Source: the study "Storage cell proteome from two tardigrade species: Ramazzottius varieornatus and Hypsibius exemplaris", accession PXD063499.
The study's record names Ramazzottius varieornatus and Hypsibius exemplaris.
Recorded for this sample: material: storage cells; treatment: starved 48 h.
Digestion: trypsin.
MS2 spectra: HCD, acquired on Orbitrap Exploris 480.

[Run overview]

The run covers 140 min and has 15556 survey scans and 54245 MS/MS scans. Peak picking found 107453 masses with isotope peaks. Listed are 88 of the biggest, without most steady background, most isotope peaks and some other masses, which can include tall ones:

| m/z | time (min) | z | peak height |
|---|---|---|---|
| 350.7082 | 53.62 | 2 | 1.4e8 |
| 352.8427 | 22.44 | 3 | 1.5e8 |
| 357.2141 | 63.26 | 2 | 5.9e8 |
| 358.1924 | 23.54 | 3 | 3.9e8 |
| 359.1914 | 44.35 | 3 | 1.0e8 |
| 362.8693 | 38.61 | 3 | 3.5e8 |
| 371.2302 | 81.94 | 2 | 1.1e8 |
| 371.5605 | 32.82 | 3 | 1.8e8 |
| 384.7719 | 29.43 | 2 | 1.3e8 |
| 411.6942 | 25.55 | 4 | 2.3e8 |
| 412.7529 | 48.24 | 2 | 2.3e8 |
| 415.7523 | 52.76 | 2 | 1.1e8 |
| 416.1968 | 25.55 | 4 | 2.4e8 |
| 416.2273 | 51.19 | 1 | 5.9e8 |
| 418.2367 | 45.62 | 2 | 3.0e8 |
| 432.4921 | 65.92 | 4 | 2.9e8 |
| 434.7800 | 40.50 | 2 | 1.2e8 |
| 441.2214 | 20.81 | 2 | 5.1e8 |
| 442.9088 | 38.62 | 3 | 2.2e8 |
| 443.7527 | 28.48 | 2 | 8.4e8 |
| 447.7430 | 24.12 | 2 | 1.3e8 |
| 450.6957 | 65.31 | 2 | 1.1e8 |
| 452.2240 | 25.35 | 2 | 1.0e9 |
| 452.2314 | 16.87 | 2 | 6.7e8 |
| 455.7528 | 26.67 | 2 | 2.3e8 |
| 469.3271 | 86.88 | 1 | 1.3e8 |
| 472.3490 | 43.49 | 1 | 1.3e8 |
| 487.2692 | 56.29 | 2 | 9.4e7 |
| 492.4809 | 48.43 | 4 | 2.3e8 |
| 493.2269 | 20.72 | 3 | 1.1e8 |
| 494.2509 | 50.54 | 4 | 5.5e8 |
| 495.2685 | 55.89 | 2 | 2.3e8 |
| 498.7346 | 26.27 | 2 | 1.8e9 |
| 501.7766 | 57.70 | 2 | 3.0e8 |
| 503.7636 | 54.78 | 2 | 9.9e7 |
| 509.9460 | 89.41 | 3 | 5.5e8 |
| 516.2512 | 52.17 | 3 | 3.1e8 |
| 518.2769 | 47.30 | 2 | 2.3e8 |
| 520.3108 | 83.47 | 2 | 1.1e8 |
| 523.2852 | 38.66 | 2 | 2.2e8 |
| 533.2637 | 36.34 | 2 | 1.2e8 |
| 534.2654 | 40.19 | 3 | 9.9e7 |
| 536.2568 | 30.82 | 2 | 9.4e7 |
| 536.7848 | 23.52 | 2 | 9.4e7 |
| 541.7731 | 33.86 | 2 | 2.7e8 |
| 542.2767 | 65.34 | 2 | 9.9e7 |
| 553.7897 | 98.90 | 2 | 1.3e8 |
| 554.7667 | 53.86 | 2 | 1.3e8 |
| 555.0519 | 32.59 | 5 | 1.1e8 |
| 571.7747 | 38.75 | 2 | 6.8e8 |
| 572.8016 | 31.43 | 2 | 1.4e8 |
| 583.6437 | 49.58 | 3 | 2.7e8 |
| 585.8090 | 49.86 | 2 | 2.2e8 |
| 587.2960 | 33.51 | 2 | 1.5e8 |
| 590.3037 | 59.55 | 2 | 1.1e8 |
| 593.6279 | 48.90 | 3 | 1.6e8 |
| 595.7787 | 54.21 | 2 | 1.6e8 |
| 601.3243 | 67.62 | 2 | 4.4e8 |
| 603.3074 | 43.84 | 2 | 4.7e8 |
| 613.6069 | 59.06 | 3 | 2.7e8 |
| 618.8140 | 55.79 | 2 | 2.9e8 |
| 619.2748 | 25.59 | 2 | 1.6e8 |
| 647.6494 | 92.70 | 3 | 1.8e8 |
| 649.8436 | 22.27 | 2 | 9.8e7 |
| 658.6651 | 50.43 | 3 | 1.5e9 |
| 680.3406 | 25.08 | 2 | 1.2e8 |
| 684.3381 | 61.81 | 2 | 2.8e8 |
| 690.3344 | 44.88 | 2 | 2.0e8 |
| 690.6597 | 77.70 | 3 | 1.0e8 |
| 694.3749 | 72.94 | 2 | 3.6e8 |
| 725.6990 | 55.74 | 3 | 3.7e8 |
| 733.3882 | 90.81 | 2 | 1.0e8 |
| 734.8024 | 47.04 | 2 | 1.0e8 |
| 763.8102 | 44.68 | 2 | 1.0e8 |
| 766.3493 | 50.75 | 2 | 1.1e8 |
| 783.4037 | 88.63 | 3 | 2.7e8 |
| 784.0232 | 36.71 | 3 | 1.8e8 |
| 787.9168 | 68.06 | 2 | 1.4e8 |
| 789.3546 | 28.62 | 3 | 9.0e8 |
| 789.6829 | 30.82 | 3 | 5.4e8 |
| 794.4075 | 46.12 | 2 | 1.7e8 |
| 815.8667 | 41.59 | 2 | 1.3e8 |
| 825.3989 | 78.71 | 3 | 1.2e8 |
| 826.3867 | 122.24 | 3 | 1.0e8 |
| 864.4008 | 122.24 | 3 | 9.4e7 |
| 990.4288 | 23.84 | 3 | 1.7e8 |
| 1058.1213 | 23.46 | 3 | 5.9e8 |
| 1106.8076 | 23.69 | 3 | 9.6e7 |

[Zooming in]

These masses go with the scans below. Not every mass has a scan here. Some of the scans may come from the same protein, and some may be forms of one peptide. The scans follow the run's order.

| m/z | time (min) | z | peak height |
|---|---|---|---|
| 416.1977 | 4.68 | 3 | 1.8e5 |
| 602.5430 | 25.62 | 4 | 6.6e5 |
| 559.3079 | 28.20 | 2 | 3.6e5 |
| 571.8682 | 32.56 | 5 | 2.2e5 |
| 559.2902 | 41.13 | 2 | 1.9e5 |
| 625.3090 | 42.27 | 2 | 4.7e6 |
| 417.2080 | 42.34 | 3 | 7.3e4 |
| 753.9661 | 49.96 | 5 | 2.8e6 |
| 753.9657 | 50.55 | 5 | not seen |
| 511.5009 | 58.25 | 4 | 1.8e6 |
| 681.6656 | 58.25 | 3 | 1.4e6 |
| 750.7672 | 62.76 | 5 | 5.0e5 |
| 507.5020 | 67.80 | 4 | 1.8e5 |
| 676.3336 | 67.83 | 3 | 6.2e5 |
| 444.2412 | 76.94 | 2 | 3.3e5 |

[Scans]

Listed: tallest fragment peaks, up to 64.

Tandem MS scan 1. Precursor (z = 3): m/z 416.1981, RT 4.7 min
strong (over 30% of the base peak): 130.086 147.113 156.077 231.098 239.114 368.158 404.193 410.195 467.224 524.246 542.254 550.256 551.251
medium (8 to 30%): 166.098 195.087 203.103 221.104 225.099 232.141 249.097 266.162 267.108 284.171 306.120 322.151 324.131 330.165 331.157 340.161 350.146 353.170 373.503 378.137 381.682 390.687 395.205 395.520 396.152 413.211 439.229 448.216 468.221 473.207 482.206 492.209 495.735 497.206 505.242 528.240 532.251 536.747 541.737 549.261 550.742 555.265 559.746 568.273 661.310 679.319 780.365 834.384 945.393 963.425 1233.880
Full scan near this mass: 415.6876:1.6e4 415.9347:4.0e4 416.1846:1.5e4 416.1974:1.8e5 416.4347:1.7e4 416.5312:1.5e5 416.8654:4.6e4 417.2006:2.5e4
Annotated peaks: prec-H2O^3+ at 410.195, b2 at 239.114, y1-NH3 at 130.086, y1 at 147.113, b4 at 467.224, b5-H2O at 550.256, internal-TE at 231.098, b3 at 368.158, y4 at 542.254, y4-H2O at 524.246, y2-H2O at 266.162, y5^2+ at 340.161, y2 at 284.171, b9^2+ at 550.742, b8 at 963.425, y5-H2O^2+ at 331.157, internal-HEE at 396.152, y9^2+ at 555.265, y5 at 679.319, internal-TE-CO at 203.103, internal-HE at 267.108, b8-H2O^2+ at 473.207, b6^2+ at 353.170, internal-TEV at 330.165, y3-H2O at 395.205, y6 at 780.365, y5-H2O at 661.310, y6^2+ at 390.687, b9-H2O^2+ at 541.737, y8-H2O^2+ at 495.735, b2-H2O at 221.104, y6-H2O^2+ at 381.682, b8-H2O at 945.393, y3 at 413.211, b5 at 568.273, a4 at 439.229, b8^2+ at 482.206, internal-HE-H2O at 249.097, b7 at 834.384, b3-H2O at 350.146
Candidates, best first: {"HTEVTHEEHK": 0.99}
Protein: CAHS6 (RvY_01096-1, A0A1D1UM97)

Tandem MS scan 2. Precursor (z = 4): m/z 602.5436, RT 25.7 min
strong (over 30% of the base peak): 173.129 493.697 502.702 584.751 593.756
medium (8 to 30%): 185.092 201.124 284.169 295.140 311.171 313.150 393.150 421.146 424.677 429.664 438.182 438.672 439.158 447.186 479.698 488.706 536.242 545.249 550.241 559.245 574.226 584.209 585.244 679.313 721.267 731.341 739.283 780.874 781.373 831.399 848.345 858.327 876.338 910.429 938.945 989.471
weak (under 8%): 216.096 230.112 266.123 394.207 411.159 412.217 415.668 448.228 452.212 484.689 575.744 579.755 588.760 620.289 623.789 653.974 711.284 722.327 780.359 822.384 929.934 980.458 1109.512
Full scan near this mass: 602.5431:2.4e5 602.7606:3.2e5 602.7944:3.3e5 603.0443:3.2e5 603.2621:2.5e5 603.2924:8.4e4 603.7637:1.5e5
Against scan 1, this peptide measures about 1160.57 Da heavier. The peaks in common include scan 1's y2, y5 and y6.
Annotated peaks: y12^2+ at 731.341, y17^2+ at 938.945, y18^2+ at 989.471, y14^2+ at 831.399, b4-H2O at 313.150, y13^2+ iso1 at 781.373, y16^2+ at 910.429, y13^2+ at 780.874, y2 at 284.169, y5 at 679.313, y6 at 780.359, y10^2+ at 623.789, y12-H2O^2+ at 722.327, y14-H2O^2+ at 822.384, b5-H2O at 412.217, y9 at 1109.512, y18-H2O^2+ at 980.458, b3 at 230.112, y17-H2O^2+ at 929.934
Candidates, best first: {"AGTTVTGGTTVSQHTEVTHEEHK": 0.99}
Protein: CAHS6 (RvY_01096-1, A0A1D1UM97)

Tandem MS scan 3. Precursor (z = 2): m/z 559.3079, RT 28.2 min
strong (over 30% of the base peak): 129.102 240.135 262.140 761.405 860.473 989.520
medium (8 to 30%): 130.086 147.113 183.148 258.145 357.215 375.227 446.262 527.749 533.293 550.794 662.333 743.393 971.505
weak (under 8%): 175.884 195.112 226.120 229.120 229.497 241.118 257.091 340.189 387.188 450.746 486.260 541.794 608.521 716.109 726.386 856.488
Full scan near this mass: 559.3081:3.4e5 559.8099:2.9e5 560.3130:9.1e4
Annotated peaks: y1-H2O at 129.102, y8 at 860.473, y9 at 989.520, y7 at 761.405, b2-H2O at 240.135, y2 at 262.140, y1 at 147.113, prec-NH3^2+ at 550.794, y6 at 662.333, y5 at 533.293, b9 at 971.505, b7 at 743.393, y1-NH3 at 130.086, b2 at 258.145, y4 at 446.262, y3 at 375.227, b3 at 357.215, b9^2+ at 486.260, b2-NH3 at 241.118, internal-EV at 229.120, internal-VESA at 387.188, b3-NH3 at 340.189, b8 at 856.488
Candidates, best first: {"KEVVESAIDK": 0.99}
Protein: CAHS6 (RvY_01096-1, A0A1D1UM97)

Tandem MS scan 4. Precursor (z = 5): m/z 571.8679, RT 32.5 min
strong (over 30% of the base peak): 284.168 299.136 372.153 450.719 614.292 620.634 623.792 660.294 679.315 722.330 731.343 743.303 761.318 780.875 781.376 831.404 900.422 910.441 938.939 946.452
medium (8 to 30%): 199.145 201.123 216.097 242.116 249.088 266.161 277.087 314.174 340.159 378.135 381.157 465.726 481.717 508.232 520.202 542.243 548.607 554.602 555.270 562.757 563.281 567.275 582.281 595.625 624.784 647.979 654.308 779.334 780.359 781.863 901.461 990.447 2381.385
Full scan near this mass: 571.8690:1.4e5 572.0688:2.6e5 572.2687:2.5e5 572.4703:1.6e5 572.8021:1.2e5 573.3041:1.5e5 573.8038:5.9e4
Against scan 2, the neutral mass is about 448.16 Da heavier. Recurring here: scan 2's y5, y6, y10^2+, y12^2+, y13^2+, y14^2+, y16^2+ and y17^2+.
Annotated peaks: y12^2+ at 731.343, y13^2+ iso1 at 781.376, y14^2+ at 831.404, y13^2+ at 780.875, b8-H2O at 761.318, y17^2+ at 938.939, y5 at 679.315, y2 at 284.168, y12-H2O^2+ at 722.330, y16^2+ at 910.441, y10^2+ at 623.792, y6 at 780.359, b8 at 779.334, internal-TV at 201.123, b2 at 277.087, b3 at 378.135, y5^2+ at 340.159, y8-H2O at 990.447, b5 at 520.202, a2 at 249.088, internal-SQ at 216.097, y9^2+ at 555.270, y2-H2O at 266.161, y14^3+ at 554.602
Candidates, best first: {"M[Oxidation]ETAAGTTVTGGTTVSQHTEVTHEEHK": 0.99}
Protein: CAHS6 (RvY_01096-1, A0A1D1UM97)

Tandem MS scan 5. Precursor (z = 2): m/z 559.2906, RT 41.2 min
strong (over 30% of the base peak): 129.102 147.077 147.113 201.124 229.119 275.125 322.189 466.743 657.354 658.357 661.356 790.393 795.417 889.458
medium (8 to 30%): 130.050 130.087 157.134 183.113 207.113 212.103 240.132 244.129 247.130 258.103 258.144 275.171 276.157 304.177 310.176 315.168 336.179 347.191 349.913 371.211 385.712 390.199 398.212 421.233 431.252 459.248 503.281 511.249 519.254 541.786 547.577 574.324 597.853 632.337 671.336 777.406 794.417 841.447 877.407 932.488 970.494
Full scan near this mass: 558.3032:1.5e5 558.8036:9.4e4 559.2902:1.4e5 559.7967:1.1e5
Annotated peaks: a2 at 201.124, b2 at 229.119, y6 at 661.356, y1 at 147.077, y8 at 889.458, y7 at 790.393, y2-NH3 at 258.144, y3 at 390.199, y2 at 275.171, y1-NH3 at 130.050, b3-H2O at 310.176, y4 at 503.281, y5 at 574.324
Candidates, best first: {"EVVESAIDKQ": 0.99}
Protein: CAHS6 (RvY_01096-1, A0A1D1UM97)

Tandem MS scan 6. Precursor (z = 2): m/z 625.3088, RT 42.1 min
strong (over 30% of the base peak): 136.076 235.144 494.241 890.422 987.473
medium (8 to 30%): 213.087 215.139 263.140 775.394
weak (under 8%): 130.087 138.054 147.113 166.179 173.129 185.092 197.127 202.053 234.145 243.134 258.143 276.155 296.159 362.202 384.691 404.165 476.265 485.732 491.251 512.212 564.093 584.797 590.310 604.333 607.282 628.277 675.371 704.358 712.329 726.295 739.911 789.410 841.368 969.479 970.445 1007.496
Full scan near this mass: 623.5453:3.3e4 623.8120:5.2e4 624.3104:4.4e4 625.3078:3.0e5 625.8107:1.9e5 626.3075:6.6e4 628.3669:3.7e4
Annotated peaks: a2 at 215.139, y1 at 147.113, y7 at 789.410, y9 at 1007.496, y4 at 491.251, y5 at 604.333, y2 at 234.145, b2 at 243.134, y3 at 362.202, b3-H2O at 296.159, y1-NH3 at 130.087, y6 at 675.371, b6-H2O at 628.277
Candidates, best first: {"ELAM[Oxidation]NALEQSK": 0.90}
Protein: CAHS6 (RvY_01096-1, A0A1D1UM97)

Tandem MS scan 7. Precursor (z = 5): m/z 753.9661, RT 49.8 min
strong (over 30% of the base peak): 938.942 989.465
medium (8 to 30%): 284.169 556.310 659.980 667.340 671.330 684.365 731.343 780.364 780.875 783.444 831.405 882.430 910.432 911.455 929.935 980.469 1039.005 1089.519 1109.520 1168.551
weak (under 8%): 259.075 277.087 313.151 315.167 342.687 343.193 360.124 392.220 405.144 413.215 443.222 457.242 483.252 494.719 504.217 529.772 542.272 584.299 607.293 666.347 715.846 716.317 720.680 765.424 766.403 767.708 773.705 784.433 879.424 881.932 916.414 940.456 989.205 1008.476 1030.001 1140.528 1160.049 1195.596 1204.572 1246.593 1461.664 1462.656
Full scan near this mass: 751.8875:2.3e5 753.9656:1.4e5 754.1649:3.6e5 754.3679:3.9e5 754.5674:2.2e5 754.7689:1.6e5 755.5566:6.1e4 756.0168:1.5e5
Relative to scan 4, this peptide measures about 910.49 Da heavier. Shared peaks include scan 4's y2, y6, y12^2+, y13^2+, y14^2+, y16^2+ and y17^2+.
Annotated peaks: y18^2+ at 989.465, y17^2+ at 938.942, b5 at 556.310, y18-H2O^2+ at 980.469, y16^2+ at 910.432, y12^2+ at 731.343, b6 at 684.365, y19^2+ at 1039.005, y20^2+ at 1089.519, y14^2+ at 831.405, b7 at 783.444, y17-H2O^2+ at 929.935, y18^3+ at 659.980, y13^2+ at 780.875, y2 at 284.169, y9 at 1109.520, b6-NH3 at 667.340, y6 at 780.364, y15^2+ iso1 at 882.430, y22^2+ at 1168.551, y12 iso1 at 1462.656, b3 at 343.193, internal-TNV at 315.167, internal-QTNV at 443.222, b4 at 457.242, internal-M[Oxidation]E at 277.087, y8 at 1008.476, y10 at 1246.593, y12 at 1461.664, y3 at 413.215, internal-M[Oxidation]E-H2O at 259.075, internal-QM[Oxidation]E at 405.144, y15^2+ at 881.932, b7-NH3 at 766.403, y22-NH3^2+ at 1160.049, y7 at 879.424, y16^3+ at 607.293, y19-H2O^2+ at 1030.001, b6-H2O at 666.347, b7-H2O at 765.424
Candidates, best first: {"LQTNVQVQM[Oxidation]ETAAGTTVTGGTTVSQHTEVTHEEHK": 0.99}
Protein: CAHS6 (RvY_01096-1, A0A1D1UM97)

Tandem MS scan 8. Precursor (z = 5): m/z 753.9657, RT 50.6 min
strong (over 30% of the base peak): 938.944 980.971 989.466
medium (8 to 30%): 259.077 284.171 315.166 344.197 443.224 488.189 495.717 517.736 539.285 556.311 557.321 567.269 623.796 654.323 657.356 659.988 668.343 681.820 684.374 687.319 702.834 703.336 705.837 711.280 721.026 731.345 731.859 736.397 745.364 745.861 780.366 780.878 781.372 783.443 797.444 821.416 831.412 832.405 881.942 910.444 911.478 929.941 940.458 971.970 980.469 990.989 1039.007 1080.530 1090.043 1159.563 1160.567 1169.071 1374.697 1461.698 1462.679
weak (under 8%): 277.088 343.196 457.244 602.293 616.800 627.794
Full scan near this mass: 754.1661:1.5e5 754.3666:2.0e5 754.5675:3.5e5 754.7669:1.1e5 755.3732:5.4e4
Same precursor as scan 7. Shared peaks include scan 7's y13^2+, y14^2+, y15^2+, y16^2+, y17^2+, y18^2+, y18^3+ and y19^2+.
Annotated peaks: y18^2+ at 989.466, y17^2+ at 938.944, y18-NH3^2+ at 980.971, y19^2+ at 1039.007, b5 at 556.311, y18-H2O^2+ at 980.469, y16^2+ at 910.444, b6 at 684.374, b7 at 783.443, y12^2+ at 731.345, y17-H2O^2+ at 929.941, y2 at 284.171, y12 at 1461.698, y15^2+ at 881.942, y6 at 780.366, b8 at 911.478, y18^3+ at 659.988, y14^2+ at 831.412, internal-M[Oxidation]E-H2O at 259.077, internal-TNV at 315.166, y22-H2O^2+ at 1159.563, y10^2+ at 623.796, y20-H2O^2+ at 1080.530, b5-NH3 at 539.285, y13^2+ at 780.878, b3 at 343.196, b4 at 457.244, internal-M[Oxidation]E at 277.088
Candidates, best first: {"LQTNVQVQM[Oxidation]ETAAGTTVTGGTTVSQHTEVTHEEHK": 0.90}
Protein: CAHS6 (RvY_01096-1, A0A1D1UM97)

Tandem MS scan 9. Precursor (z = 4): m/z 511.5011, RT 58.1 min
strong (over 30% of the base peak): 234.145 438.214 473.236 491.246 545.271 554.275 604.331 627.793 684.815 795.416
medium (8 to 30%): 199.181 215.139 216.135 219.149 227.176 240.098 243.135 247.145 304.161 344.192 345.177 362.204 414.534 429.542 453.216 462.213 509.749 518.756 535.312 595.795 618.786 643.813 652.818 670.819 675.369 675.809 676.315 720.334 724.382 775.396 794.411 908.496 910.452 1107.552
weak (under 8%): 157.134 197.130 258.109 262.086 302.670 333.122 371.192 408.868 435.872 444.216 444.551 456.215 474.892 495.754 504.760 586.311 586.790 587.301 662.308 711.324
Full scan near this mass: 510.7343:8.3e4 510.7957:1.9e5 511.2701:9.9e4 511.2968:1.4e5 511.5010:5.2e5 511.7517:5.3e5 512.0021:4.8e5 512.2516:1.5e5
Relative to scan 6, this peptide measures about 793.37 Da heavier. The peaks in common include that scan's b2, y2, y3, y4, y5 and y6.
Annotated peaks: y5 at 604.331, y4 at 491.246, b10^2+ at 627.793, b9-H2O^2+ at 545.271, b9^2+ at 554.275, b11^2+ at 684.815, y4-H2O at 473.236, y2 at 234.145, b11-H2O^2+ iso1 at 676.315, a2 at 215.139, b11-H2O^2+ at 675.809, b10-H2O^2+ at 618.786, b8-H2O^2+ at 509.749, y3-NH3 at 345.177, b8^2+ at 518.756, y3 at 362.204, y3-H2O at 344.192, internal-EQ-H2O at 240.098, b2 at 243.135, b12^2+ at 720.334, b7^2+ at 462.213, y2-H2O at 216.135, y6 at 675.369, b9 at 1107.552, y5-NH3 at 587.301, b12-H2O^2+ at 711.324, internal-LEQ at 371.192, y5^2+ at 302.670, internal-AM[Oxidation]N at 333.122, internal-M[Oxidation]N at 262.086, internal-EQ at 258.109
Candidates, best first: {"ELEHERELAM[Oxidation]NALEQSK": 0.99}
Protein: CAHS6 (RvY_01096-1, A0A1D1UM97)

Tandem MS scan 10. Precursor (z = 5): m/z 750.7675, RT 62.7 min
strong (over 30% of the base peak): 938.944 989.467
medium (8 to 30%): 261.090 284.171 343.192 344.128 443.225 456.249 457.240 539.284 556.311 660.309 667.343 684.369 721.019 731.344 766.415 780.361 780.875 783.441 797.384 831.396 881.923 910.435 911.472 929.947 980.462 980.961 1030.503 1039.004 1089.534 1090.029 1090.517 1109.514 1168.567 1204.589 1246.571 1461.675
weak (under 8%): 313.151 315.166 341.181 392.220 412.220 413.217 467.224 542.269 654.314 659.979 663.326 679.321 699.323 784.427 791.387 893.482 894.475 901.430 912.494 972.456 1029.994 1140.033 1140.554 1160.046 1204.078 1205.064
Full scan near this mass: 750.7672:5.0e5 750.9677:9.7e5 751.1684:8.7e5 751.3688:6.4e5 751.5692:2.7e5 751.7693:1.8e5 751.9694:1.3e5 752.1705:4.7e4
Against scan 8, the neutral mass is about 15.99 Da lighter. Recurring here: scan 8's y13^2+, y14^2+, y15^2+, y16^2+, y17^2+, y18^2+, y18^3+ and y19^2+.
Annotated peaks: y18^2+ at 989.467, y17^2+ at 938.944, y18-NH3^2+ at 980.961, b5 at 556.311, b6 at 684.369, y19^2+ at 1039.004, y18-H2O^2+ at 980.462, y20^2+ iso1 at 1090.029, y16^2+ at 910.435, y12^2+ at 731.344, b7 at 783.441, y20^2+ at 1089.534, y2 at 284.171, y22^2+ at 1168.567, y13^2+ at 780.875, b7-NH3 at 766.415, y17-H2O^2+ at 929.947, y23^2+ iso1 at 1204.589, y18^3+ iso1 at 660.309, y14^2+ at 831.396, b6-NH3 at 667.343, b4 at 457.240, internal-ME at 261.090, y15^2+ at 881.923, y12 at 1461.675, internal-QTNV at 443.225, y6 at 780.361, y10 at 1246.571, b3 at 343.192, y9 at 1109.514, y19-NH3^2+ at 1030.503, b5-NH3 at 539.284, y5 at 679.321, b8-NH3 at 894.475, y21^2+ at 1140.033, y18^3+ at 659.979, y22-NH3^2+ at 1160.046, internal-TNV at 315.166, y3 at 413.217, internal-HTEV at 467.224, y16-H2O^2+ at 901.430, y19-H2O^2+ at 1029.994, y23^2+ at 1204.078, b8-H2O at 893.482
Candidates, best first: {"LQTNVQVQMETAAGTTVTGGTTVSQHTEVTHEEHK": 0.99}
Protein: CAHS6 (RvY_01096-1, A0A1D1UM97)

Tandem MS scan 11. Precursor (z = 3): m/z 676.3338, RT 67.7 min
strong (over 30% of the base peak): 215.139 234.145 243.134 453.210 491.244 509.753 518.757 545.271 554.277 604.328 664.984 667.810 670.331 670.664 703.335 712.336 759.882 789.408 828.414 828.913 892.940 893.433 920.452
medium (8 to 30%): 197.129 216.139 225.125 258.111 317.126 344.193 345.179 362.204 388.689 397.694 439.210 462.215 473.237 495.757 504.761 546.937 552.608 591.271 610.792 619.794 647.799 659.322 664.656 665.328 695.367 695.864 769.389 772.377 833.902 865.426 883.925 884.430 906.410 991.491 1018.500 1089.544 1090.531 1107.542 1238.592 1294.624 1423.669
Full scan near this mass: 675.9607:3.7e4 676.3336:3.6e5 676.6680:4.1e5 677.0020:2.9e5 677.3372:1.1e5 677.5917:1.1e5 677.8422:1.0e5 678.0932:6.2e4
Compared with scan 9, the neutral mass is about 16.00 Da lighter. Shared peaks include scan 9's b7^2+, b8^2+, b9, b9^2+, y2, y3, y4 and y5. Moved by the same mass, divided by the ion's charge: scan 9's b10^2+ to 619.794, b12^2+ to 712.336.
Annotated peaks: a2 at 215.139, prec-NH3^3+ at 670.664, y14^2+ iso1 at 828.913, y7 at 789.408, b9-H2O^2+ at 545.271, prec-H2O^3+ at 670.331, b12^2+ at 712.336, b9^2+ at 554.277, y15^2+ at 892.940, y2 at 234.145, y14^2+ at 828.414, b7-H2O^2+ at 453.210, y4 at 491.244, y5 at 604.328, b8^2+ at 518.757, b8-H2O^2+ at 509.753, b11-H2O^2+ at 667.810, y8 at 920.452, b12-H2O^2+ at 703.335, y13^2+ at 759.882, b2 at 243.134, y9 at 991.491, b9 at 1107.542, y3-NH3 at 345.179, b7^2+ at 462.215, y3 at 362.204, b9-H2O at 1089.544, y15-NH3^2+ at 884.430, b10^2+ at 619.794, y4-H2O at 473.237, b9-NH3 at 1090.531, y14^3+ at 552.608, b10 at 1238.592, y15-H2O^2+ at 883.925, y3-H2O at 344.193, internal-AMN at 317.126, b6-H2O^2+ at 388.689, y12^2+ iso1 at 695.864, b10-H2O^2+ at 610.792, y7-NH3 at 772.377, b8-H2O at 1018.500, b12 at 1423.669, y12^2+ at 695.367, b2-H2O at 225.125, b6^2+ at 397.694, internal-EQ at 258.111
Candidates, best first: {"ELEHERELAMNALEQSK": 0.99}
Protein: CAHS6 (RvY_01096-1, A0A1D1UM97)

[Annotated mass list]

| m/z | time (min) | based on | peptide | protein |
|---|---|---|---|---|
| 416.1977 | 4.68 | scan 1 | HTEVTHEEHK | CAHS6 (A0A1D1UM97) |
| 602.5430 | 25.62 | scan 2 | AGTTVTGGTTVSQHTEVTHEEHK | CAHS6 (A0A1D1UM97) |
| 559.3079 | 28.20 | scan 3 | KEVVESAIDK | CAHS6 (A0A1D1UM97) |
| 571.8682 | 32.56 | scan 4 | M[Oxidation]ETAAGTTVTGGTTVSQHTEVTHEEHK | CAHS6 (A0A1D1UM97) |
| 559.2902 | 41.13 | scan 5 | EVVESAIDKQ | CAHS6 (A0A1D1UM97) |
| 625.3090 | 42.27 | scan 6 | ELAM[Oxidation]NALEQSK | CAHS6 (A0A1D1UM97) |
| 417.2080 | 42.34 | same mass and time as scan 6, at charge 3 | ELAM[Oxidation]NALEQSK | CAHS6 (A0A1D1UM97) |
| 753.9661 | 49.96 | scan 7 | LQTNVQVQM[Oxidation]ETAAGTTVTGGTTVSQHTEVTHEEHK | CAHS6 (A0A1D1UM97) |
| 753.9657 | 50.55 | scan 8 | LQTNVQVQM[Oxidation]ETAAGTTVTGGTTVSQHTEVTHEEHK | CAHS6 (A0A1D1UM97) |
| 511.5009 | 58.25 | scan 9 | ELEHERELAM[Oxidation]NALEQSK | CAHS6 (A0A1D1UM97) |
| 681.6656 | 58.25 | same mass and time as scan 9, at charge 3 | ELEHERELAM[Oxidation]NALEQSK | CAHS6 (A0A1D1UM97) |
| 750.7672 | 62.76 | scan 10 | LQTNVQVQMETAAGTTVTGGTTVSQHTEVTHEEHK | CAHS6 (A0A1D1UM97) |
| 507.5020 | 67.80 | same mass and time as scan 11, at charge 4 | ELEHERELAMNALEQSK | CAHS6 (A0A1D1UM97) |
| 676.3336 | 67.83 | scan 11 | ELEHERELAMNALEQSK | CAHS6 (A0A1D1UM97) |
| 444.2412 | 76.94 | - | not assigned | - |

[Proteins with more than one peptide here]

- Scans 1, 2, 3, 4, 5, 6, 7, 8, 9, 10 and 11: 8 peptides of CAHS6 (RvY_01096-1, A0A1D1UM97). These scans cover residues 155-165 and 179-230 of its 243 residues.